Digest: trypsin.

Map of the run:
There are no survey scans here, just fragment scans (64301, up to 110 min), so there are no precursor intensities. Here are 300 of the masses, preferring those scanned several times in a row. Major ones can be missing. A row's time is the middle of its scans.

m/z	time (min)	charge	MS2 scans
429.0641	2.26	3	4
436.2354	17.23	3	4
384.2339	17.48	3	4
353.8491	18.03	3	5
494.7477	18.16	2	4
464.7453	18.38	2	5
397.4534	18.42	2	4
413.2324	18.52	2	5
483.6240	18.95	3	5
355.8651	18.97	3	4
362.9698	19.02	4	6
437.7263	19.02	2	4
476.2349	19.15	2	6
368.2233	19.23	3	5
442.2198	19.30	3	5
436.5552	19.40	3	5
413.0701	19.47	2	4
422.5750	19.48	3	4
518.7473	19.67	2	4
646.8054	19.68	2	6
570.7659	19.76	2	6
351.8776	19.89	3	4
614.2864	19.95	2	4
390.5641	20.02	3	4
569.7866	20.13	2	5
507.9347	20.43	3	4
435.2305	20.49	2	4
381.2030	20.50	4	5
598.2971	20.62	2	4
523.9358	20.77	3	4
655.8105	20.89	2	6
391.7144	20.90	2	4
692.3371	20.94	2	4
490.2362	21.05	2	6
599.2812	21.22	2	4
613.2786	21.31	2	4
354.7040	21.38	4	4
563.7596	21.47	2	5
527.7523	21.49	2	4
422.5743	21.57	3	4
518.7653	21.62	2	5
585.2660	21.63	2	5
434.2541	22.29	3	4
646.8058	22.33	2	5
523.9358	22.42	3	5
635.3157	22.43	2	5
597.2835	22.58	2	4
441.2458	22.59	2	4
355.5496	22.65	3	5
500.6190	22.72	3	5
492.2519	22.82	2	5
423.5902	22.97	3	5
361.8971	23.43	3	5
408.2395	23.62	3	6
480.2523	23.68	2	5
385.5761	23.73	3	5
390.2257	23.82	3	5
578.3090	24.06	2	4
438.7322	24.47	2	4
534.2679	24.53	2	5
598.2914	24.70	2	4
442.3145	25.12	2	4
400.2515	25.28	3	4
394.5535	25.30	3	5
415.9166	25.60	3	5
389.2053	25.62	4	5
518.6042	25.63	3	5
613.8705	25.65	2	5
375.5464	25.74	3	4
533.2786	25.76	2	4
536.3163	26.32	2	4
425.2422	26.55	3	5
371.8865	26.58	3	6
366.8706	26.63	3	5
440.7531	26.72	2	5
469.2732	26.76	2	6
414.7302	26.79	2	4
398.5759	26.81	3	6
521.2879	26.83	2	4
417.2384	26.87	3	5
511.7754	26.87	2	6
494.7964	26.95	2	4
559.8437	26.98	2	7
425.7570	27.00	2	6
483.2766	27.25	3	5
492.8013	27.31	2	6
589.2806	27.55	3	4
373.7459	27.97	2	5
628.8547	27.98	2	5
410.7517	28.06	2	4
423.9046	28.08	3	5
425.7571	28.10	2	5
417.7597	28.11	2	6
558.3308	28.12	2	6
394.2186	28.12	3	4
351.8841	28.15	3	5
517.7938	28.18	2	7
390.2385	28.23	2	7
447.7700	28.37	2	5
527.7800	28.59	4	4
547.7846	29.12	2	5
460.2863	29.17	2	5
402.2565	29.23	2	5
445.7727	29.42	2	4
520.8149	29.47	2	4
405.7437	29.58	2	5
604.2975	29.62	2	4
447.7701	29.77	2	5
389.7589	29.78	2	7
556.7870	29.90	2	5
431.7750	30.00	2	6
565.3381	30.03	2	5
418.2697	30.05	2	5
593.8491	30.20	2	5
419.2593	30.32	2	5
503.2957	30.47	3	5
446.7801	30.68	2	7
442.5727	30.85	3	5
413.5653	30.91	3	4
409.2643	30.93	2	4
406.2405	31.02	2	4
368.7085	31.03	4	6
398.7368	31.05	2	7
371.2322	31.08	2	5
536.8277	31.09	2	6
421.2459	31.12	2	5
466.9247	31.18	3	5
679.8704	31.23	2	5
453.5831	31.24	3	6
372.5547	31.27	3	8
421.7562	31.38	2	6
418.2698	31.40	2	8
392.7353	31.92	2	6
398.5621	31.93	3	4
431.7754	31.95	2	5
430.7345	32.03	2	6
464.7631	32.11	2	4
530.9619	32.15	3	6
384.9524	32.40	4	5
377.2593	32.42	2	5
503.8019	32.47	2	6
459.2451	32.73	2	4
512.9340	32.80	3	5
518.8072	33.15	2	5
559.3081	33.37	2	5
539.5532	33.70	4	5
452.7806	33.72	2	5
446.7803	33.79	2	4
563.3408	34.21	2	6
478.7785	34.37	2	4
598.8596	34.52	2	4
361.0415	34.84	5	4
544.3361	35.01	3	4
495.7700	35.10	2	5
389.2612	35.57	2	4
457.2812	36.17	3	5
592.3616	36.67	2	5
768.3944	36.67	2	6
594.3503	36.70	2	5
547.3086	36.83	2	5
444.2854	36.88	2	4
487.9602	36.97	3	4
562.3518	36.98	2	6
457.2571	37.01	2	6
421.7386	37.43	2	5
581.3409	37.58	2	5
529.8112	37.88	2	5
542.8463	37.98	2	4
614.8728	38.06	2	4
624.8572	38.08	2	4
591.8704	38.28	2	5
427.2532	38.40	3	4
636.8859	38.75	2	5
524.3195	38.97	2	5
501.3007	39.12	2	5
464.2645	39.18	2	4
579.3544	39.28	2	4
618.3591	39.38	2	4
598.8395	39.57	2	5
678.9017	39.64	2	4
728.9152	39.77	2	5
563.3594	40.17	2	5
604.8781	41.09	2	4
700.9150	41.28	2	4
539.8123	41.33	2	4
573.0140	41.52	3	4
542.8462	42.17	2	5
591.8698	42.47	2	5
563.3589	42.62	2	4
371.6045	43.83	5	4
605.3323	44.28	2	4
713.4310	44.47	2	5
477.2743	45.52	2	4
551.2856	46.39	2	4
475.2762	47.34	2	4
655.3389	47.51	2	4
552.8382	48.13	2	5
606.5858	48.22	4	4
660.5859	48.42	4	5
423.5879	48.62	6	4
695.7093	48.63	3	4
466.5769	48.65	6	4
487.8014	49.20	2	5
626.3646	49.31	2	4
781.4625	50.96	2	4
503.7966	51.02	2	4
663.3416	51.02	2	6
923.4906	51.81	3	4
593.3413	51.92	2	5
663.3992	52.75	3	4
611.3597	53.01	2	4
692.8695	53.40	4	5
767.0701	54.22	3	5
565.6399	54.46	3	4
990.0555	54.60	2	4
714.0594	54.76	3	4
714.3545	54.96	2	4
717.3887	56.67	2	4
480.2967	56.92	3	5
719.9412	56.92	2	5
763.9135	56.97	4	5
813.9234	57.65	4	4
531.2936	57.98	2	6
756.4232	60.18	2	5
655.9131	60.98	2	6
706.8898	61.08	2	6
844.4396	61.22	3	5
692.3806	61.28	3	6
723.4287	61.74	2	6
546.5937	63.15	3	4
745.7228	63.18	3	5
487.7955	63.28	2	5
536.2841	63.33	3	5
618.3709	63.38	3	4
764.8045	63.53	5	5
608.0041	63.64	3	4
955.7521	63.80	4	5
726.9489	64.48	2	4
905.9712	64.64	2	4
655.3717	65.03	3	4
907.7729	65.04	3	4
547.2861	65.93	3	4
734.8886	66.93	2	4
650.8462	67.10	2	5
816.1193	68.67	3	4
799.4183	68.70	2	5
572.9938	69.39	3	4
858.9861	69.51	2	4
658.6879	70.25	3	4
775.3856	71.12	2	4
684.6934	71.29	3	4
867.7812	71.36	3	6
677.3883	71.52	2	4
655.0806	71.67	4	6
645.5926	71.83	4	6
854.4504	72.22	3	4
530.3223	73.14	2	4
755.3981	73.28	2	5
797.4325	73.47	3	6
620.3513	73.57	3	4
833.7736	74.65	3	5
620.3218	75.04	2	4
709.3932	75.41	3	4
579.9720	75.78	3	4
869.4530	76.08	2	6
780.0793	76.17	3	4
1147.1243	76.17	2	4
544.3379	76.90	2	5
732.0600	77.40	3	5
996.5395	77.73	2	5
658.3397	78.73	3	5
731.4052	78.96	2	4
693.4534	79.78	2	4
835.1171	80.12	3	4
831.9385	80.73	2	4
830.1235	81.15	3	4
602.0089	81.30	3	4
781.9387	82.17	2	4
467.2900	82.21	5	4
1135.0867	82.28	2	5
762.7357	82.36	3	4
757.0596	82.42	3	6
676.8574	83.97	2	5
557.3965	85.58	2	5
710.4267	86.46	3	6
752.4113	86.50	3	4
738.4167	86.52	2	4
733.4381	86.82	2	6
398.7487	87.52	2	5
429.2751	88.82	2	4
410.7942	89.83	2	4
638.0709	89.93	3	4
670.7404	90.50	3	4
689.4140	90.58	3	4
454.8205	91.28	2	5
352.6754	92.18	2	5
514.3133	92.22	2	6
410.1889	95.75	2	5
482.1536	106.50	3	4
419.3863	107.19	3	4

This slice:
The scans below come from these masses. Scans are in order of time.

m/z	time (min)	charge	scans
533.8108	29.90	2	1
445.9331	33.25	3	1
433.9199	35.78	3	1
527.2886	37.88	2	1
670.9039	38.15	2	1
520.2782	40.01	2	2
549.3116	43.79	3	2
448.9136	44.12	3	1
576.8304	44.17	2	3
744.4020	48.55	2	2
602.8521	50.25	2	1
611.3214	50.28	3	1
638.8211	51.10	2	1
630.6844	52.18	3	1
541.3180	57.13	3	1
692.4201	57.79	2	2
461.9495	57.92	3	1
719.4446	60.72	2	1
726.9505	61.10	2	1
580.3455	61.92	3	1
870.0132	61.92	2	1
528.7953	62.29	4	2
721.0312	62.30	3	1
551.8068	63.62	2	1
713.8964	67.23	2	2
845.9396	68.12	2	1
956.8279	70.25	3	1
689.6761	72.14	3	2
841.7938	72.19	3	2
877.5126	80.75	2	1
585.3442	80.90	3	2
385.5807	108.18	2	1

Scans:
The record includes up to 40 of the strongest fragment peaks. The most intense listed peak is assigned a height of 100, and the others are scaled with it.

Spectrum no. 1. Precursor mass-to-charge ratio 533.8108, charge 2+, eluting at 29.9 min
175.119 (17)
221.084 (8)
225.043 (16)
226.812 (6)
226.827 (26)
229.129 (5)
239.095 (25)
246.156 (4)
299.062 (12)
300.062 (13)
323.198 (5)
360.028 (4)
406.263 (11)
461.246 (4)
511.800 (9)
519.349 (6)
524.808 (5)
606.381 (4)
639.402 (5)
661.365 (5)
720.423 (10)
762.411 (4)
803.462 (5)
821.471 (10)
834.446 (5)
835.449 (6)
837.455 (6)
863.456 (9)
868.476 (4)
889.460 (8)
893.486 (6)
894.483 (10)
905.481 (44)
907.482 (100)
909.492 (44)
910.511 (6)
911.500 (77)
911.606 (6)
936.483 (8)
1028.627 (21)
Ranking:
1. (tmtpro)-TISGGTAR (99%)
Ions assigned: [(175.119, "y1"), (229.129, "y2-17"), (246.156, "y2"), (406.263, "b1"), (461.246, "y5"), (519.349, "b2"), (524.808, "prec-18(2+)"), (606.381, "b3"), (661.365, "y7"), (720.423, "b5"), (803.462, "b6-18"), (821.471, "b6")]

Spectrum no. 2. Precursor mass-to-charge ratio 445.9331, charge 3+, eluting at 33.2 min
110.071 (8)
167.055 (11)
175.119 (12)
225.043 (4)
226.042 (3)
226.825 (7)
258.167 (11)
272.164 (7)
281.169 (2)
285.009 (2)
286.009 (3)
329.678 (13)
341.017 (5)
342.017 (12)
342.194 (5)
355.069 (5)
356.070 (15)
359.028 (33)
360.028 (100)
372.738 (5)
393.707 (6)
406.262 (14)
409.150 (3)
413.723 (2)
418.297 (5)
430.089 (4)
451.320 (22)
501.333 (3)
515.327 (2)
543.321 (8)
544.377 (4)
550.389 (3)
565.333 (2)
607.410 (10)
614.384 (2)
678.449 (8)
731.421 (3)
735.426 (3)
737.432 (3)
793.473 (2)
Ranking:
1. (tmtpro)-THN(deam)AGVK(tmtpro) (99%)
Ions assigned: [(110.071, "imm H"), (272.164, "b2(2+)"), (329.678, "b3(2+)"), (393.707, "b5(2+)"), (406.262, "b1"), (451.320, "y1"), (515.327, "a2"), (543.321, "b2"), (550.389, "y2"), (607.410, "y3"), (678.449, "y4"), (793.473, "y5")]

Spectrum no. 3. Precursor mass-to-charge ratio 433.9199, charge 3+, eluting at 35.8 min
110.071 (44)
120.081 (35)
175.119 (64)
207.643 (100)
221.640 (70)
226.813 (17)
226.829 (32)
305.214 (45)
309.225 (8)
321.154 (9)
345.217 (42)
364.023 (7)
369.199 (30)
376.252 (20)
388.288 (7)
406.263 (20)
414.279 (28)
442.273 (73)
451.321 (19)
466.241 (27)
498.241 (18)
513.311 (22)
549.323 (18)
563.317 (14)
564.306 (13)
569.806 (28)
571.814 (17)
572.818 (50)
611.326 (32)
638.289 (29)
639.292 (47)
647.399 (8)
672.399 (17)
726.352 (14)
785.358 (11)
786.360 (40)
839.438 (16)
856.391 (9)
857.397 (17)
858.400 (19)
Ranking:
1. (tmtpro)-RLDIEGHR (95%)
Ions assigned: [(110.071, "imm H"), (175.119, "y1"), (305.214, "tag ion"), (345.217, "b3(2+)"), (369.199, "y3"), (498.241, "y4"), (563.317, "b7(2+)"), (611.326, "y5"), (672.399, "b3-17"), (726.352, "y6"), (839.438, "y7")]
Probably co-isolated: (tmtpro)-HAFGDQYR, charge 3, m/z 433.22; its peaks: y3 466.241, b2 513.311, y5 638.289, y6 785.358, y7 856.391

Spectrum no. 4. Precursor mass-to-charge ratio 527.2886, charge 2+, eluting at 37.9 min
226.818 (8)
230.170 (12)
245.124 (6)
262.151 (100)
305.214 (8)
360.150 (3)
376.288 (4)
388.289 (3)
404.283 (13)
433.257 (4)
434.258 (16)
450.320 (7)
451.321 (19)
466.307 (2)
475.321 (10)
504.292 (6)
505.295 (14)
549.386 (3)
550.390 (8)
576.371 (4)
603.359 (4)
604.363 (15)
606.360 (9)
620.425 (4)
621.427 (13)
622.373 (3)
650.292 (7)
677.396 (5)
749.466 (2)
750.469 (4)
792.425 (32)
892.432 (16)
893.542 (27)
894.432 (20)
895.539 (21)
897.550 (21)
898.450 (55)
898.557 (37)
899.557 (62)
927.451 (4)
Ranking:
1. (tmtpro)-VAMADSR (75%)
2. another sequence or form (25%)
Ions assigned: [(245.124, "y2-17"), (262.151, "y2"), (305.214, "tag ion"), (360.150, "y3-17"), (376.288, "a1"), (404.283, "b1"), (475.321, "b2"), (606.360, "b3"), (650.292, "y6"), (677.396, "b4"), (792.425, "b5")]

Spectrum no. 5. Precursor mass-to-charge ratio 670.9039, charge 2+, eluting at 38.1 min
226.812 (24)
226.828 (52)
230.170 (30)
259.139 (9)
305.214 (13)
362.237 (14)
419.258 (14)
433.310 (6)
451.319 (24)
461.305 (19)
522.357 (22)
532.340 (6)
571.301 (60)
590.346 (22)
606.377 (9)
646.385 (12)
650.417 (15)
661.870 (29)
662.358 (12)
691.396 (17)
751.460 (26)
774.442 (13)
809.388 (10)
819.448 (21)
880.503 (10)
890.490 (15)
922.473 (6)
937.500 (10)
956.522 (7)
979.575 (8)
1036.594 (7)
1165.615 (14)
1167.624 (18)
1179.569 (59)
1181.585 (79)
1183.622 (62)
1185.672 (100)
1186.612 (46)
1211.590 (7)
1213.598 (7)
Ranking:
1. (tmtpro)-GVETQAK(tmtpro) (99%)
Ions assigned: [(305.214, "tag ion"), (362.237, "b1"), (433.310, "a2"), (451.319, "y1"), (461.305, "b2"), (522.357, "y2"), (590.346, "b3"), (650.417, "y3"), (691.396, "b4"), (751.460, "y4"), (819.448, "b5"), (880.503, "y5"), (890.490, "b6"), (979.575, "y6")]
Probably co-isolated: (tmtpro)-NLNQYQTR, charge 2, m/z 670.87; its peaks: b2 532.340, b3 646.385, b4 774.442, y6 809.388, y7 922.473, b5 937.500

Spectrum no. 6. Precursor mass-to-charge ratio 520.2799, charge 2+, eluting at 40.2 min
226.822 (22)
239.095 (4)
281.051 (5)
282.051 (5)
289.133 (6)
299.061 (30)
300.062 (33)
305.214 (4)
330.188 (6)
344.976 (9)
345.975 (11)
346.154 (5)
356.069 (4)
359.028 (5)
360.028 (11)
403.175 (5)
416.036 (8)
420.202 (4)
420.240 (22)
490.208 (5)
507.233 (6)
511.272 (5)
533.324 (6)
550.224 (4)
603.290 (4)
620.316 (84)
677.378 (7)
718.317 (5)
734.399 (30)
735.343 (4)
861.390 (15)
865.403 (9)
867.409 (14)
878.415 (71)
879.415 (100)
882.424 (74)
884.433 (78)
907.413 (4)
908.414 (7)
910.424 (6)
Ranking:
1. (tmtpro)-DLSGGMR (99%)
Ions assigned: [(289.133, "y2-17"), (305.214, "tag ion"), (346.154, "y3-17"), (403.175, "y4-17"), (420.202, "y4"), (420.240, "b1"), (490.208, "y5-17"), (507.233, "y5"), (511.272, "prec-18(2+)"), (533.324, "b2"), (603.290, "y6-17"), (620.316, "y6"), (677.378, "b4"), (734.399, "b5")]

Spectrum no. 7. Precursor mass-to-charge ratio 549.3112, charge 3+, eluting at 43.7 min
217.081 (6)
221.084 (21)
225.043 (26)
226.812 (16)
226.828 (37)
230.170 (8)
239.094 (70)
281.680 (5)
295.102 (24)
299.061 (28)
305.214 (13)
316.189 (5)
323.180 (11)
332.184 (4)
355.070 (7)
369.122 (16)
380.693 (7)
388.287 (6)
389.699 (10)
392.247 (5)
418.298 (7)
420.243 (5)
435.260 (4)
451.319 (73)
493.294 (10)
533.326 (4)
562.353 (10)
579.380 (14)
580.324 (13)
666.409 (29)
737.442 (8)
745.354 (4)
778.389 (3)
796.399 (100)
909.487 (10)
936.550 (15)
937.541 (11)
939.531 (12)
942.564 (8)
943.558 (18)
Ranking:
1. (tmtpro)-STSTDLASQK(tmtpro) (99%)
Ions assigned: [(217.081, "int. TD"), (281.680, "y2-17(2+)"), (305.214, "tag ion"), (392.247, "b1"), (451.319, "y1"), (493.294, "b2"), (562.353, "y2-17"), (579.380, "y2"), (580.324, "b3"), (666.409, "y3"), (737.442, "y4"), (778.389, "b5-18"), (796.399, "b5"), (909.487, "b6")]

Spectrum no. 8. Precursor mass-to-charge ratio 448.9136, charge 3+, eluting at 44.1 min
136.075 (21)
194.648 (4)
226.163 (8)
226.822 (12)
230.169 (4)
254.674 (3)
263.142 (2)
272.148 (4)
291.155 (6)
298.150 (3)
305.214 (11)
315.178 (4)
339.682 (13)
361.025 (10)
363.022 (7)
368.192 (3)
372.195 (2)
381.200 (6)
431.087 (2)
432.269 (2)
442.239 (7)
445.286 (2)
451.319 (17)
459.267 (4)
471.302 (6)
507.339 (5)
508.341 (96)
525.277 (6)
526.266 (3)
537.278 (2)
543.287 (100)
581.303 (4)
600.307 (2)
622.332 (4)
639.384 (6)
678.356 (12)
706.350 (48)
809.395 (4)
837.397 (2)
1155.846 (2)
Ranking:
1. TGRLDYMGK(tmtpro) (99%)
Ions assigned: [(136.075, "imm Y"), (226.163, "y1(2+)"), (254.674, "y2(2+)"), (263.142, "b5-18(2+)"), (272.148, "b5(2+)"), (298.150, "b3-17"), (305.214, "tag ion"), (315.178, "b3"), (442.239, "int. GRLD"), (451.319, "y1"), (508.341, "y2"), (525.277, "b5-18"), (526.266, "b5-17"), (543.287, "b5"), (639.384, "y3"), (678.356, "a6"), (706.350, "b6"), (809.395, "a7"), (837.397, "b7")]

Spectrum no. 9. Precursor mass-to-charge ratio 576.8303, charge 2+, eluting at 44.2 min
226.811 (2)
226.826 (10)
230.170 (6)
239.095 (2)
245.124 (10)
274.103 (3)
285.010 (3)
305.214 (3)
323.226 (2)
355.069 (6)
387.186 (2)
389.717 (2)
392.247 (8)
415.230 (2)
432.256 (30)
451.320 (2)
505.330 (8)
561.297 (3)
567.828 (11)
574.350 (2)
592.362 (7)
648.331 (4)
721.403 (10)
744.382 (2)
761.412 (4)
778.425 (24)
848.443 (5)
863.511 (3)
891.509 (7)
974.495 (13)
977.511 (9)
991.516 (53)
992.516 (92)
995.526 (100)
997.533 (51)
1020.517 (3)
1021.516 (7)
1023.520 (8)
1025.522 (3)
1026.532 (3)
Ranking:
1. (tmtpro)-SISEGLSR (99%)
Ions assigned: [(245.124, "y2-17"), (274.103, "int. SEG"), (305.214, "tag ion"), (387.186, "int. ISEG"), (392.247, "b1"), (415.230, "y4-17"), (432.256, "y4"), (505.330, "b2"), (561.297, "y5"), (567.828, "prec-18(2+)"), (574.350, "b3-18"), (592.362, "b3"), (648.331, "y6"), (721.403, "b4"), (744.382, "y7-17"), (761.412, "y7"), (778.425, "b5"), (863.511, "a6"), (891.509, "b6")]

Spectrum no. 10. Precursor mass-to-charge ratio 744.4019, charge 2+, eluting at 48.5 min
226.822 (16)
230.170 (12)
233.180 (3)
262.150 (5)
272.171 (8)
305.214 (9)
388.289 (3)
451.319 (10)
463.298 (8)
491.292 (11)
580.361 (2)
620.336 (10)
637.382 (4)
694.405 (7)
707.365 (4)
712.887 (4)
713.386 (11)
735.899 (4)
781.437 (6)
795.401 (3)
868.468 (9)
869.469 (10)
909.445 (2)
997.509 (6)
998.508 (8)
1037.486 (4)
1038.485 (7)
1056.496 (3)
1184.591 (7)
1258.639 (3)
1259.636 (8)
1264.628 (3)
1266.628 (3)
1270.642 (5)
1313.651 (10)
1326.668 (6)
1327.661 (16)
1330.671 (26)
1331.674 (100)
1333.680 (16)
Ranking:
1. (tmtpro)-MPSSDSQK(tmtpro) (50%)
2. another sequence or form (50%)
Ions assigned: [(305.214, "tag ion"), (451.319, "y1"), (620.336, "b3"), (707.365, "b4"), (781.437, "y4"), (868.468, "y5"), (1037.486, "b7")]

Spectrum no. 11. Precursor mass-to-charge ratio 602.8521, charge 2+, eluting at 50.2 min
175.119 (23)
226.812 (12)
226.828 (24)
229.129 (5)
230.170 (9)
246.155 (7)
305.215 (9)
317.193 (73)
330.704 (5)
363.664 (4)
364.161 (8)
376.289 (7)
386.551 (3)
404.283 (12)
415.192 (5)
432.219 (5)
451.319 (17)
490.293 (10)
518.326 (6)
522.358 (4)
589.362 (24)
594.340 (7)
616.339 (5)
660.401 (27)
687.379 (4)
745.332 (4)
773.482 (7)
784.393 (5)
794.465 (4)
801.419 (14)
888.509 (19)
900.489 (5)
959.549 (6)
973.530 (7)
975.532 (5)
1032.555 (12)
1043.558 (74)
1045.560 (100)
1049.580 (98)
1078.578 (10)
Ranking:
1. (tmtpro)-VNAALDAAR (99%)
Ions assigned: [(175.119, "y1"), (229.129, "y2-17"), (246.155, "y2"), (305.215, "tag ion"), (317.193, "y3"), (376.289, "a1"), (404.283, "b1"), (415.192, "y4-17"), (432.219, "y4"), (518.326, "b2"), (589.362, "b3"), (594.340, "prec-17(2+)"), (616.339, "y6"), (660.401, "b4"), (687.379, "y7"), (773.482, "b5"), (784.393, "y8-17"), (801.419, "y8"), (888.509, "b6"), (959.549, "b7")]

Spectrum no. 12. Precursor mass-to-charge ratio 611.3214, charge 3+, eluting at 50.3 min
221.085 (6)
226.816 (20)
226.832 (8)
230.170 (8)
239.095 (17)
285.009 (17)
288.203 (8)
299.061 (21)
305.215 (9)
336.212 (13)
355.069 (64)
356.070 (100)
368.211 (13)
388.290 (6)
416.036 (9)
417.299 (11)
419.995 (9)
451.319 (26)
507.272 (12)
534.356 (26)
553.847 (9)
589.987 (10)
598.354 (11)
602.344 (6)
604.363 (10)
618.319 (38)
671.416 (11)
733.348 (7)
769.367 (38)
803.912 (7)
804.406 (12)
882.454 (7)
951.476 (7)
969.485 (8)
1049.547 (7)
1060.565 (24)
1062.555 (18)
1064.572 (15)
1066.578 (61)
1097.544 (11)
Ranking:
1. (tmtpro)-SDFDLSQHM(ox)K(tmtpro) (99%)
Ions assigned: [(305.215, "tag ion"), (336.212, "y3-64(2+)"), (368.211, "y3(2+)"), (451.319, "y1"), (507.272, "b2"), (534.356, "y2-64"), (589.987, "prec-64(3+)"), (598.354, "y2"), (671.416, "y3-64"), (769.367, "b4"), (882.454, "b5"), (951.476, "b6-18"), (969.485, "b6"), (1097.544, "b7")]

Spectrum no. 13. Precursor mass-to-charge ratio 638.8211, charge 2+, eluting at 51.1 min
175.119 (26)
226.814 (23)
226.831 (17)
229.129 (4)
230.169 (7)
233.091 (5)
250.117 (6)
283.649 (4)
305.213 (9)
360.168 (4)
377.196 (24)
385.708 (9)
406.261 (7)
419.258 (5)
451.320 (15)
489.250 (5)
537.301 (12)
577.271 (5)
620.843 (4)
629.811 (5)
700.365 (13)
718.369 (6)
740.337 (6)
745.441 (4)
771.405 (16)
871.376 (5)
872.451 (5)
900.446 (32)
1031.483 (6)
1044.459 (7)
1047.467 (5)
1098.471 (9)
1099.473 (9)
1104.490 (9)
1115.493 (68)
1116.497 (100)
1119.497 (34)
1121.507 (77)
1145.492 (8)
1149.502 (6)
Ranking:
1. (tmtpro)-TMYAEMAR (99%)
Ions assigned: [(175.119, "y1"), (229.129, "y2-17"), (305.213, "tag ion"), (360.168, "y3-17"), (377.196, "y3"), (406.261, "b1"), (537.301, "b2"), (577.271, "y5"), (629.811, "prec-18(2+)"), (700.365, "b3"), (740.337, "y6"), (771.405, "b4"), (871.376, "y7"), (872.451, "a5"), (900.446, "b5"), (1031.483, "b6")]

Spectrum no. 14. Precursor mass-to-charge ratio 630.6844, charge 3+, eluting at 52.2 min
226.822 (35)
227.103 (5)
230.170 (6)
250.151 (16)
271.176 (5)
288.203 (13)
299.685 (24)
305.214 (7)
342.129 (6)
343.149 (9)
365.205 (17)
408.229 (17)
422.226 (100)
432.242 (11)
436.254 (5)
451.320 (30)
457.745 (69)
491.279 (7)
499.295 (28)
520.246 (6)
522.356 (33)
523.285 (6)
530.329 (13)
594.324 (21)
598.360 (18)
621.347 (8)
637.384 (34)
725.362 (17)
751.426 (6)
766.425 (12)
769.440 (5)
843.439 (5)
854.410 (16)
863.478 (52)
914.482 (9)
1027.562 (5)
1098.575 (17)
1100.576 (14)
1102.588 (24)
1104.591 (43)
Ranking:
1. (tmtpro)-GHVMNALPEDAK(tmtpro) (99%)
Ions assigned: [(227.103, "int. PE"), (250.151, "b2(2+)"), (299.685, "b3(2+)"), (305.214, "tag ion"), (342.129, "int. PED"), (365.205, "b4(2+)"), (422.226, "b5(2+)"), (432.242, "y5(2+)"), (451.320, "y1"), (457.745, "b6(2+)"), (499.295, "b2"), (522.356, "y2"), (598.360, "b3"), (637.384, "y3"), (766.425, "y4"), (843.439, "b5"), (863.478, "y5"), (914.482, "b6"), (1027.562, "b7")]

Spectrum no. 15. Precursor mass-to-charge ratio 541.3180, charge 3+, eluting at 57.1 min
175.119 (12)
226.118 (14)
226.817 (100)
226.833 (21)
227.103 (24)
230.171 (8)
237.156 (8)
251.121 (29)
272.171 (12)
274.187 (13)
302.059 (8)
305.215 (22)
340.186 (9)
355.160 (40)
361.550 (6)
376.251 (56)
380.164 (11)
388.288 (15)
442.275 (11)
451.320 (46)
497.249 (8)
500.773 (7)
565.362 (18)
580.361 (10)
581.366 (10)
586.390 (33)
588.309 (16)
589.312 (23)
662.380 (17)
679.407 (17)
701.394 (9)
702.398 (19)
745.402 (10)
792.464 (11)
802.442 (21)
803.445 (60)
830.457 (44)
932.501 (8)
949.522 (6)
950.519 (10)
Ranking:
1. (tmtpro)-APIEDINNK(tmtpro) (99%)
Ions assigned: [(305.215, "tag ion"), (340.186, "int. PIE"), (376.251, "b1"), (451.320, "y1"), (565.362, "y2"), (586.390, "b3"), (662.380, "y3-17"), (679.407, "y3"), (830.457, "b5")]

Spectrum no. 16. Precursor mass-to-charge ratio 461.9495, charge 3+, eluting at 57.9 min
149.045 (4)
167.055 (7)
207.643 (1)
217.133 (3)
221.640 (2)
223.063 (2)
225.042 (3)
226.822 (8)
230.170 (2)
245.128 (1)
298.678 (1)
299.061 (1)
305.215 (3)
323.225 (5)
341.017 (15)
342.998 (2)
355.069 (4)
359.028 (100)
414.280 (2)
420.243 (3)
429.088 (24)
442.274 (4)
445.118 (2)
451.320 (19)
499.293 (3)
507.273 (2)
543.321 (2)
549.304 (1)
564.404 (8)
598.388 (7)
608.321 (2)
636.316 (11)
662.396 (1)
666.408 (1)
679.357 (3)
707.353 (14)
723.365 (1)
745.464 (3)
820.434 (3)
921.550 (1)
Ranking:
1. (tmtpro)-DSEALLK(tmtpro) (98%)
Ions assigned: [(305.215, "tag ion"), (420.243, "b1"), (451.320, "y1"), (507.273, "b2"), (564.404, "y2"), (608.321, "a3"), (636.316, "b3"), (679.357, "a4"), (707.353, "b4"), (820.434, "b5")]

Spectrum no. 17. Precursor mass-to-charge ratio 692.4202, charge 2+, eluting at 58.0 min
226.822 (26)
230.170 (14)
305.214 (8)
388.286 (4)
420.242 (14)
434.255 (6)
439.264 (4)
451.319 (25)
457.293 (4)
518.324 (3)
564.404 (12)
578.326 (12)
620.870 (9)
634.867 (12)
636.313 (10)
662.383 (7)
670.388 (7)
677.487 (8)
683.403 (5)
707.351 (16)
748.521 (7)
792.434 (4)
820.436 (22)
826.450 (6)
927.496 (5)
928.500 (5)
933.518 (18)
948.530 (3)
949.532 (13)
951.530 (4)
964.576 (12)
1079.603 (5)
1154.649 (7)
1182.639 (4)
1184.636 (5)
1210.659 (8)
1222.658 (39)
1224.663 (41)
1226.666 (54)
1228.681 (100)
The same neutral mass as scan 16, at another charge and at about the same time. Shared peaks include scan 16's b1, b3, b4, b5, y1 and y2.
Ranking:
1. (tmtpro)-DSEALLK(tmtpro) (98%)
Ions assigned: [(305.214, "tag ion"), (420.242, "b1"), (451.319, "y1"), (564.404, "y2"), (636.313, "b3"), (677.487, "y3"), (707.351, "b4"), (748.521, "y4"), (820.436, "b5"), (933.518, "b6")]

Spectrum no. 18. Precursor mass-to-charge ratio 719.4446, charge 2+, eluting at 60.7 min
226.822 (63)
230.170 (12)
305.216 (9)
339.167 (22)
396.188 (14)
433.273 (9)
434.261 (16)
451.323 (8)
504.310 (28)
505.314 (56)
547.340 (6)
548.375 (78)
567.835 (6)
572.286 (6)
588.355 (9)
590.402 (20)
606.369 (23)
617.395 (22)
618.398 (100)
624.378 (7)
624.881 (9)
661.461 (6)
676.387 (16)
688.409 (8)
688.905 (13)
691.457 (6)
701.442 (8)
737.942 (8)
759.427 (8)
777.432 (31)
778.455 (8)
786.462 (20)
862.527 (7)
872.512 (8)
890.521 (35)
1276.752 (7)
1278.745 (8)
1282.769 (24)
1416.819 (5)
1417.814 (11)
Ranking:
1. (tmtpro)-ELQ(deam)TIPK(tmtpro) (99%)
Ions assigned: [(305.216, "tag ion"), (434.261, "b1"), (451.323, "y1"), (547.340, "b2"), (548.375, "y2"), (661.461, "y3"), (676.387, "b3"), (759.427, "b4-18"), (777.432, "b4"), (862.527, "a5"), (872.512, "b5-18"), (890.521, "b5")]

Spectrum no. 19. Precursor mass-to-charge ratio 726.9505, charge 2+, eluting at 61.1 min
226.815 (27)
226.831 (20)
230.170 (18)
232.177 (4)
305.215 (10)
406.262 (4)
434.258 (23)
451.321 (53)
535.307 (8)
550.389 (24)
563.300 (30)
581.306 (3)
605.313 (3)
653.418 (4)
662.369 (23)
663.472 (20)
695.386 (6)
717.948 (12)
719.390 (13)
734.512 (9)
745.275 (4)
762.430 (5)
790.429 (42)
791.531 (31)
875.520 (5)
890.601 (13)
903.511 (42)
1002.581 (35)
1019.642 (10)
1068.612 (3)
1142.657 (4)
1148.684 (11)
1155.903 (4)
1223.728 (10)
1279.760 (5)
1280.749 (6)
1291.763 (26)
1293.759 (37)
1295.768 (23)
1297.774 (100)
Ranking:
1. (tmtpro)-EEVGALVK(tmtpro) (99%)
Ions assigned: [(305.215, "tag ion"), (406.262, "a1"), (434.258, "b1"), (451.321, "y1"), (535.307, "a2"), (550.389, "y2"), (563.300, "b2"), (662.369, "b3"), (663.472, "y3"), (717.948, "prec-18(2+)"), (719.390, "b4"), (734.512, "y4"), (762.430, "a5"), (790.429, "b5"), (791.531, "y5"), (875.520, "a6"), (890.601, "y6"), (903.511, "b6"), (1002.581, "b7"), (1019.642, "y7")]

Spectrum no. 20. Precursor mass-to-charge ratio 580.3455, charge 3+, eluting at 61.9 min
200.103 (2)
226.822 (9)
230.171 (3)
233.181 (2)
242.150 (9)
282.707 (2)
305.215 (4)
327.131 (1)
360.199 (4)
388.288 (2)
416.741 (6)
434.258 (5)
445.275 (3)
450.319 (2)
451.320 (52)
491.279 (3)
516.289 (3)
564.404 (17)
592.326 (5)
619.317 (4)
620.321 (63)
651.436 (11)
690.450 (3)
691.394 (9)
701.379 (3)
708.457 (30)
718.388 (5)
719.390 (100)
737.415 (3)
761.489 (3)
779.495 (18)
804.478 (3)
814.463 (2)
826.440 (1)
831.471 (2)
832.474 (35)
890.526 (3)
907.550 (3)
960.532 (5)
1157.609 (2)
Ranking:
1. (tmtpro)-EGEVLQAGSLK(tmtpro) (99%)
Ions assigned: [(200.103, "int. QA"), (242.150, "int. LQ"), (282.707, "y2(2+)"), (305.215, "tag ion"), (434.258, "b1"), (445.275, "y6-18(2+)"), (451.320, "y1"), (491.279, "b2"), (564.404, "y2"), (592.326, "a3"), (620.321, "b3"), (651.436, "y3"), (690.450, "y4-18"), (691.394, "a4"), (701.379, "b4-18"), (708.457, "y4"), (719.390, "b4"), (761.489, "y5-18"), (779.495, "y5"), (804.478, "a5"), (814.463, "b5-18"), (832.474, "b5"), (890.526, "y6-17"), (907.550, "y6"), (960.532, "b6"), (1157.609, "b9-18")]

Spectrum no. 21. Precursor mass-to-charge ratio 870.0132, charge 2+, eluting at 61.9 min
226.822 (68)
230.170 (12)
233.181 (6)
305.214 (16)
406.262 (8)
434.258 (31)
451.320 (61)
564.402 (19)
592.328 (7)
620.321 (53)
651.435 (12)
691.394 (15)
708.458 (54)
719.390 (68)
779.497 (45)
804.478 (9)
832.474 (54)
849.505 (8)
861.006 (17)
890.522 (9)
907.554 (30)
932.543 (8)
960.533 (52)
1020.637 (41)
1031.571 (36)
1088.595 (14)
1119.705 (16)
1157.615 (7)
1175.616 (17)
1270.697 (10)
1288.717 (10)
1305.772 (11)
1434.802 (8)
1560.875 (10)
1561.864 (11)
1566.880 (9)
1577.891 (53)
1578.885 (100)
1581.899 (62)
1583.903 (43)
Same neutral mass as scan 20, in a different charge state and at about the same time. Shared peaks include that scan's b5, b6, y1, y2, y3, y4, y5 and y6.
Ranking:
1. (tmtpro)-EGEVLQAGSLK(tmtpro) (99%)
Ions assigned: [(305.214, "tag ion"), (406.262, "a1"), (434.258, "b1"), (451.320, "y1"), (564.402, "y2"), (592.328, "a3"), (620.321, "b3"), (651.435, "y3"), (691.394, "a4"), (708.458, "y4"), (719.390, "b4"), (779.497, "y5"), (804.478, "a5"), (832.474, "b5"), (861.006, "prec-18(2+)"), (890.522, "y6-17"), (907.554, "y6"), (932.543, "a6"), (960.533, "b6"), (1020.637, "y7"), (1031.571, "b7"), (1088.595, "b8"), (1119.705, "y8"), (1157.615, "b9-18"), (1175.616, "b9"), (1270.697, "b10-18"), (1288.717, "b10"), (1305.772, "y10")]

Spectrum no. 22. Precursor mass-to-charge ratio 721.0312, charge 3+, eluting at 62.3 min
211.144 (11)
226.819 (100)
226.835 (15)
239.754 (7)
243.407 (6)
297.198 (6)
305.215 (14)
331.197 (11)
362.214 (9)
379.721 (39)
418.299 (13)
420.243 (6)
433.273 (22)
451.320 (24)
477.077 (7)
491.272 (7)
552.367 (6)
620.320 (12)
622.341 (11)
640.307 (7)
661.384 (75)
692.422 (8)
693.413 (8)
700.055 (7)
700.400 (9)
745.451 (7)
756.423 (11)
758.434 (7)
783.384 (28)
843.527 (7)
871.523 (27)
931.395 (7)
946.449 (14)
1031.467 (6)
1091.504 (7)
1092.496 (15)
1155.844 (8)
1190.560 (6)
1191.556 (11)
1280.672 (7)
Ranking:
1. (tmtpro)-DEAYYFSPQGM(ox)TK(tmtpro) (99%)
Ions assigned: [(305.215, "tag ion"), (420.243, "b1"), (451.320, "y1"), (491.272, "y6(2+)"), (552.367, "y2"), (620.320, "b3"), (692.422, "y4-64"), (756.423, "y4"), (783.384, "b4"), (946.449, "b5")]

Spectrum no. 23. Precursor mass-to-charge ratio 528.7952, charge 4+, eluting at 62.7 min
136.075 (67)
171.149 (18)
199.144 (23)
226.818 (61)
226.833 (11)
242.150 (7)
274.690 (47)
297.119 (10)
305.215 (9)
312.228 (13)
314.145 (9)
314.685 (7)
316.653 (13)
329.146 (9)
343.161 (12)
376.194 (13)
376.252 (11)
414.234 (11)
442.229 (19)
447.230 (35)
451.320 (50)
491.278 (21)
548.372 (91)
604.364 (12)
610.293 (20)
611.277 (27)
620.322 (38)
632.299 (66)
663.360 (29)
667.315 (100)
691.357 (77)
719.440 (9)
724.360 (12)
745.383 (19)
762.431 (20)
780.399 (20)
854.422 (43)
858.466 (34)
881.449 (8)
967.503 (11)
Ranking:
1. (tmtpro)-AN(deam)EAYLQGQLGNPK(tmtpro) (99%)
Ions assigned: [(136.075, "imm Y"), (242.150, "int. LQ"), (274.690, "y2(2+)"), (305.215, "tag ion"), (314.145, "int. QGQ"), (376.252, "b1"), (451.320, "y1"), (491.278, "b2"), (548.372, "y2"), (620.322, "b3"), (663.360, "a4"), (691.357, "b4"), (719.440, "y4"), (854.422, "b5"), (967.503, "b6")]

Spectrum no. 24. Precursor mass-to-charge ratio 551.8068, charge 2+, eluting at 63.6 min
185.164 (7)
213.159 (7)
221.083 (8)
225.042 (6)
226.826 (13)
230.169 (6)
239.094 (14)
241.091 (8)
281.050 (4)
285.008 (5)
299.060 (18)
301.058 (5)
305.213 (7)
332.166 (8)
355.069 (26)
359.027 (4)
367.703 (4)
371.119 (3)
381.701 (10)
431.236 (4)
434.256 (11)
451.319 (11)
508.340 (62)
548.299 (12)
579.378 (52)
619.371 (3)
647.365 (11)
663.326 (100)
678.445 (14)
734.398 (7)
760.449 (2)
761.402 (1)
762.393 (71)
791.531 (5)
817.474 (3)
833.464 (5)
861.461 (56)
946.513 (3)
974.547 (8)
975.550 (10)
Ranking: no confident match
Several fragments fit a peptide of similar m/z: (tmtpro)-ENDVVLVAGK(tmtpro), charge 3, m/z 551.33; its peaks: y1 451.319, y2 508.340, b2 548.299, y3 579.378, b3 663.326, y4 678.445, b4 762.393, y5 791.531, b5 861.461, b6 974.547

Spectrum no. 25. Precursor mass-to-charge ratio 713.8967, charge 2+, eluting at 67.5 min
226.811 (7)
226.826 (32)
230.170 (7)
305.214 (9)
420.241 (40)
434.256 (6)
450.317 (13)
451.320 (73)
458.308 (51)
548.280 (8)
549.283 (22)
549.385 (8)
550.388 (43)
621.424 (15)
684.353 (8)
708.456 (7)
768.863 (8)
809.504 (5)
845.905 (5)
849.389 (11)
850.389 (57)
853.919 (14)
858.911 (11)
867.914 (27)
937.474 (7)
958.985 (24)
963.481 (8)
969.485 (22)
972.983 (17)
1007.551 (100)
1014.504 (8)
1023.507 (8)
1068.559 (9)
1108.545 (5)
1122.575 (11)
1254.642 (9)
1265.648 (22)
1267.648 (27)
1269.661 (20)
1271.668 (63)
Ranking:
1. (tmtpro)-N(deam)YTIGDVIAR (45%)
2. another sequence or form (55%)
Ions assigned: [(305.214, "tag ion"), (420.241, "b1"), (458.308, "y4"), (684.353, "b3"), (969.485, "b6"), (1007.551, "y9"), (1068.559, "b7")]

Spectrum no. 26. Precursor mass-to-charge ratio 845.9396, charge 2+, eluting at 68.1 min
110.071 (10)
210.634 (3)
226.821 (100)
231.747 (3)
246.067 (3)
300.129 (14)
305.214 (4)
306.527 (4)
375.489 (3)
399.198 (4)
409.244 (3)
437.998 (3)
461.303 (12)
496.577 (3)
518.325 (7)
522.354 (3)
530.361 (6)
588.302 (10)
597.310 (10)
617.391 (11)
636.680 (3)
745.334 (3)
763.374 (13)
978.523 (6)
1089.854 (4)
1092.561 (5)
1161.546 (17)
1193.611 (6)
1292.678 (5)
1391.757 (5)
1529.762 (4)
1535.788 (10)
Ranking:
1. (tmtpro)-NVVTEMNTVVHGS (99%)
Ions assigned: [(110.071, "imm H"), (300.129, "y3"), (305.214, "tag ion"), (399.198, "y4"), (518.325, "b2"), (617.391, "b3"), (978.523, "b6"), (1092.561, "b7"), (1193.611, "b8"), (1292.678, "b9"), (1391.757, "b10")]

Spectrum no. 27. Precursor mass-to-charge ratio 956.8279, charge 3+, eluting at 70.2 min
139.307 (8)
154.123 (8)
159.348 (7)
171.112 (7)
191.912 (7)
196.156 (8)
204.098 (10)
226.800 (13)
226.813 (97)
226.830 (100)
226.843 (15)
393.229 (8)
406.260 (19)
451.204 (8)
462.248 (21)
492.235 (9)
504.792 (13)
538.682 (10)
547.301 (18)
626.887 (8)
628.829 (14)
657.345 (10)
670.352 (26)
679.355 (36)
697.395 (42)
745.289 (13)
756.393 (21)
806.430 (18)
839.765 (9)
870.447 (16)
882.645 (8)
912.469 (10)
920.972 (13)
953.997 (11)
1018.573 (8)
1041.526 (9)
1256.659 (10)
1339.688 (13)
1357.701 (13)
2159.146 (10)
Ranking:
1. (tmtpro)-TPGHPEIGYTPGVETTTGPLGQGLAN (90%)
Ions assigned: [(171.112, "int. IG"), (204.098, "y2"), (406.260, "b1"), (462.248, "b6(2+)"), (547.301, "b8(2+)"), (628.829, "b9(2+)"), (670.352, "b10-18(2+)"), (679.355, "b10(2+)"), (697.395, "b4"), (756.393, "b12(2+)"), (870.447, "b14(2+)"), (920.972, "b15(2+)"), (1041.526, "b18-18(2+)"), (1256.659, "b9"), (1339.688, "b10-18"), (1357.701, "b10")]

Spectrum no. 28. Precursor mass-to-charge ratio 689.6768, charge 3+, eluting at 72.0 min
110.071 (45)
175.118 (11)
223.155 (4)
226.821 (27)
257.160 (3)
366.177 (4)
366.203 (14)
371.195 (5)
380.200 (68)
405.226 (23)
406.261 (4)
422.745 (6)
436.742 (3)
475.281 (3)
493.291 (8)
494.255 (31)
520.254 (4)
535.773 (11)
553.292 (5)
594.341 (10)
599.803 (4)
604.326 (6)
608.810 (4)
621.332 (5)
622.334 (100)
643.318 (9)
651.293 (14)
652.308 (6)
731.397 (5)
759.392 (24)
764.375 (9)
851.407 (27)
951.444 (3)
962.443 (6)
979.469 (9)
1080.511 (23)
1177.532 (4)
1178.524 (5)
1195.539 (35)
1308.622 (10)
Ranking:
1. (tmtpro)-TSEHIDTQSIMDMVR (99%)
Ions assigned: [(110.071, "imm H"), (175.118, "y1"), (257.160, "y2-17"), (366.177, "int. HID"), (371.195, "b4-18(2+)"), (380.200, "b4(2+)"), (405.226, "y3"), (406.261, "b1"), (436.742, "b5(2+)"), (475.281, "b2-18"), (493.291, "b2"), (494.255, "b6(2+)"), (520.254, "y4"), (535.773, "b7-18(2+)"), (594.341, "a3"), (599.803, "b8-18(2+)"), (604.326, "b3-18"), (608.810, "b8(2+)"), (622.334, "b3"), (643.318, "b9-18(2+)"), (651.293, "y5"), (731.397, "a4"), (759.392, "b4"), (764.375, "y6"), (851.407, "y7"), (962.443, "y8-17"), (979.469, "y8"), (1080.511, "y9"), (1177.532, "y10-18"), (1178.524, "y10-17"), (1195.539, "y10"), (1308.622, "y11")]

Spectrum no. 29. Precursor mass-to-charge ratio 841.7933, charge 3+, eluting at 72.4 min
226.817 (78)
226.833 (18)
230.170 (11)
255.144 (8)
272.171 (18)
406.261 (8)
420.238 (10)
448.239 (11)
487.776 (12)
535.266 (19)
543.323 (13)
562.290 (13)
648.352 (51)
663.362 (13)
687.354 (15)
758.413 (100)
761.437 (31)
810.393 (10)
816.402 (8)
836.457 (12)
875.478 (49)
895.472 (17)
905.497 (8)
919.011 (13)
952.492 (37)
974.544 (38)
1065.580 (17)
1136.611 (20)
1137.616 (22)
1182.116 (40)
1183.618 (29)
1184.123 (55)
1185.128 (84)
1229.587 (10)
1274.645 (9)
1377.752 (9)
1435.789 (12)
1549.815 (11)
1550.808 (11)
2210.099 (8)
Ranking:
1. (tmtpro)-DDILNVNGGAIALGHPVGATGTR isolated at M+1 (95%)
Ions assigned: [(420.238, "b1"), (448.239, "y9(2+)"), (535.266, "b2"), (562.290, "y6"), (648.352, "b3"), (758.413, "y8"), (761.437, "b4"), (875.478, "b5"), (895.472, "y9"), (952.492, "y10"), (974.544, "b6"), (1065.580, "y11"), (1136.611, "y12"), (1137.616, "y12 iso1"), (1377.752, "y15")]

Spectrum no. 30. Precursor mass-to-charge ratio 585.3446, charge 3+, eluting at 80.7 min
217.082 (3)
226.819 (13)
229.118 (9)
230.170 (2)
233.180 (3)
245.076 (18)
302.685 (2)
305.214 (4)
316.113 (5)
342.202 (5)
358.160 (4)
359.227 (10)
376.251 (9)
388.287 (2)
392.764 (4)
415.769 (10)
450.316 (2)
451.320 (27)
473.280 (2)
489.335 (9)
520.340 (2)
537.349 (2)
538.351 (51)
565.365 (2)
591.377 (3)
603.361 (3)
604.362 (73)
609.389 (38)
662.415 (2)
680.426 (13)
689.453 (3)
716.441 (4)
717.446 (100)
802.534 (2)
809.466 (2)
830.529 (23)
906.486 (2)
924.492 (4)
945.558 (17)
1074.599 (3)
Ranking:
1. (tmtpro)-AIDLIDEAASK(tmtpro) (99%)
Ions assigned: [(217.082, "int. DE-28"), (229.118, "int. ID"), (245.076, "int. DE"), (305.214, "tag ion"), (316.113, "int. DEA"), (342.202, "int. IDL"), (358.160, "int. IDE"), (376.251, "b1"), (451.320, "y1"), (489.335, "b2"), (520.340, "y2-18"), (538.351, "y2"), (591.377, "y3-18"), (604.362, "b3"), (609.389, "y3"), (662.415, "y4-18"), (680.426, "y4"), (689.453, "a4"), (717.446, "b4"), (802.534, "a5"), (809.466, "y5"), (830.529, "b5"), (906.486, "y6-18"), (924.492, "y6"), (945.558, "b6"), (1074.599, "b7")]

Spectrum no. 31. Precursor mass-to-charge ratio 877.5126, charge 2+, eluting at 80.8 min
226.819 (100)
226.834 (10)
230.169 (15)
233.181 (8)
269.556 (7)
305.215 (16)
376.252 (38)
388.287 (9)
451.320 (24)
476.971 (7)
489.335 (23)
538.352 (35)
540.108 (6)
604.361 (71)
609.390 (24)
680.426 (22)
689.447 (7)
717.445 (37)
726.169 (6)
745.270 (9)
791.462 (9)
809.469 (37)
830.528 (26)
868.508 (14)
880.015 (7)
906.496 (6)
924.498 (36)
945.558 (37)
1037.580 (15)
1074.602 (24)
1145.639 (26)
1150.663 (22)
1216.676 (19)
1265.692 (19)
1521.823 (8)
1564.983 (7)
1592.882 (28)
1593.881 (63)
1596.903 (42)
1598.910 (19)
The same neutral mass as scan 30, at another charge and at about the same time. Shared peaks include that scan's b6, b7, y1, y2, y3, y4, y5 and y6.
Ranking:
1. (tmtpro)-AIDLIDEAASK(tmtpro) (99%)
Ions assigned: [(305.215, "tag ion"), (376.252, "b1"), (451.320, "y1"), (489.335, "b2"), (538.352, "y2"), (604.361, "b3"), (609.390, "y3"), (680.426, "y4"), (717.445, "b4"), (791.462, "y5-18"), (809.469, "y5"), (830.528, "b5"), (868.508, "prec-18(2+)"), (924.498, "y6"), (945.558, "b6"), (1037.580, "y7"), (1074.602, "b7"), (1145.639, "b8"), (1150.663, "y8"), (1216.676, "b9"), (1265.692, "y9")]

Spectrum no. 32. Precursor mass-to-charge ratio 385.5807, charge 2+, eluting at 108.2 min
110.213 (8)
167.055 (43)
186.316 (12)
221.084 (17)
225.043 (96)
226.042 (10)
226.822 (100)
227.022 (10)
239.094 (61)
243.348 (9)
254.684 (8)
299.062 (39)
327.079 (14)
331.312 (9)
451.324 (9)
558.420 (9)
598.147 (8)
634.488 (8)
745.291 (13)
Ranking: not identified

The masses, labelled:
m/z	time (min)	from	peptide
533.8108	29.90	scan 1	(tmtpro)-TISGGTAR
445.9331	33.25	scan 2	(tmtpro)-THN(deam)AGVK(tmtpro)
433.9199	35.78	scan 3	(tmtpro)-RLDIEGHR
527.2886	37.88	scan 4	(tmtpro)-VAMADSR (uncertain)
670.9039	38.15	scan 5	(tmtpro)-GVETQAK(tmtpro)
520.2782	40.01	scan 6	(tmtpro)-DLSGGMR
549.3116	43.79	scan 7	(tmtpro)-STSTDLASQK(tmtpro)
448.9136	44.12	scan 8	TGRLDYMGK(tmtpro)
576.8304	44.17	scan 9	(tmtpro)-SISEGLSR
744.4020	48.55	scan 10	(tmtpro)-MPSSDSQK(tmtpro) (only a guess)
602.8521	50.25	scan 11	(tmtpro)-VNAALDAAR
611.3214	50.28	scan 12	(tmtpro)-SDFDLSQHM(ox)K(tmtpro)
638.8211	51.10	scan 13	(tmtpro)-TMYAEMAR
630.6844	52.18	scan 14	(tmtpro)-GHVMNALPEDAK(tmtpro)
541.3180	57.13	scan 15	(tmtpro)-APIEDINNK(tmtpro)
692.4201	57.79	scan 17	(tmtpro)-DSEALLK(tmtpro)
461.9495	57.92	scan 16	(tmtpro)-DSEALLK(tmtpro)
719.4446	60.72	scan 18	(tmtpro)-ELQ(deam)TIPK(tmtpro)
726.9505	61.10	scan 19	(tmtpro)-EEVGALVK(tmtpro)
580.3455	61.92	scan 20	(tmtpro)-EGEVLQAGSLK(tmtpro)
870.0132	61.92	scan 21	(tmtpro)-EGEVLQAGSLK(tmtpro)
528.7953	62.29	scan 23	(tmtpro)-AN(deam)EAYLQGQLGNPK(tmtpro)
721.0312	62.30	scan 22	(tmtpro)-DEAYYFSPQGM(ox)TK(tmtpro)
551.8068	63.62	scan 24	unknown
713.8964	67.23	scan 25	(tmtpro)-N(deam)YTIGDVIAR (only a guess)
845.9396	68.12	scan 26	(tmtpro)-NVVTEMNTVVHGS
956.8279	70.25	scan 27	(tmtpro)-TPGHPEIGYTPGVETTTGPLGQGLAN
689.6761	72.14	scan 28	(tmtpro)-TSEHIDTQSIMDMVR
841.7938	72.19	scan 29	(tmtpro)-DDILNVNGGAIALGHPVGATGTR isolated at M+1
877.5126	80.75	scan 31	(tmtpro)-AIDLIDEAASK(tmtpro)
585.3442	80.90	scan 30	(tmtpro)-AIDLIDEAASK(tmtpro)
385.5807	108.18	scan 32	unknown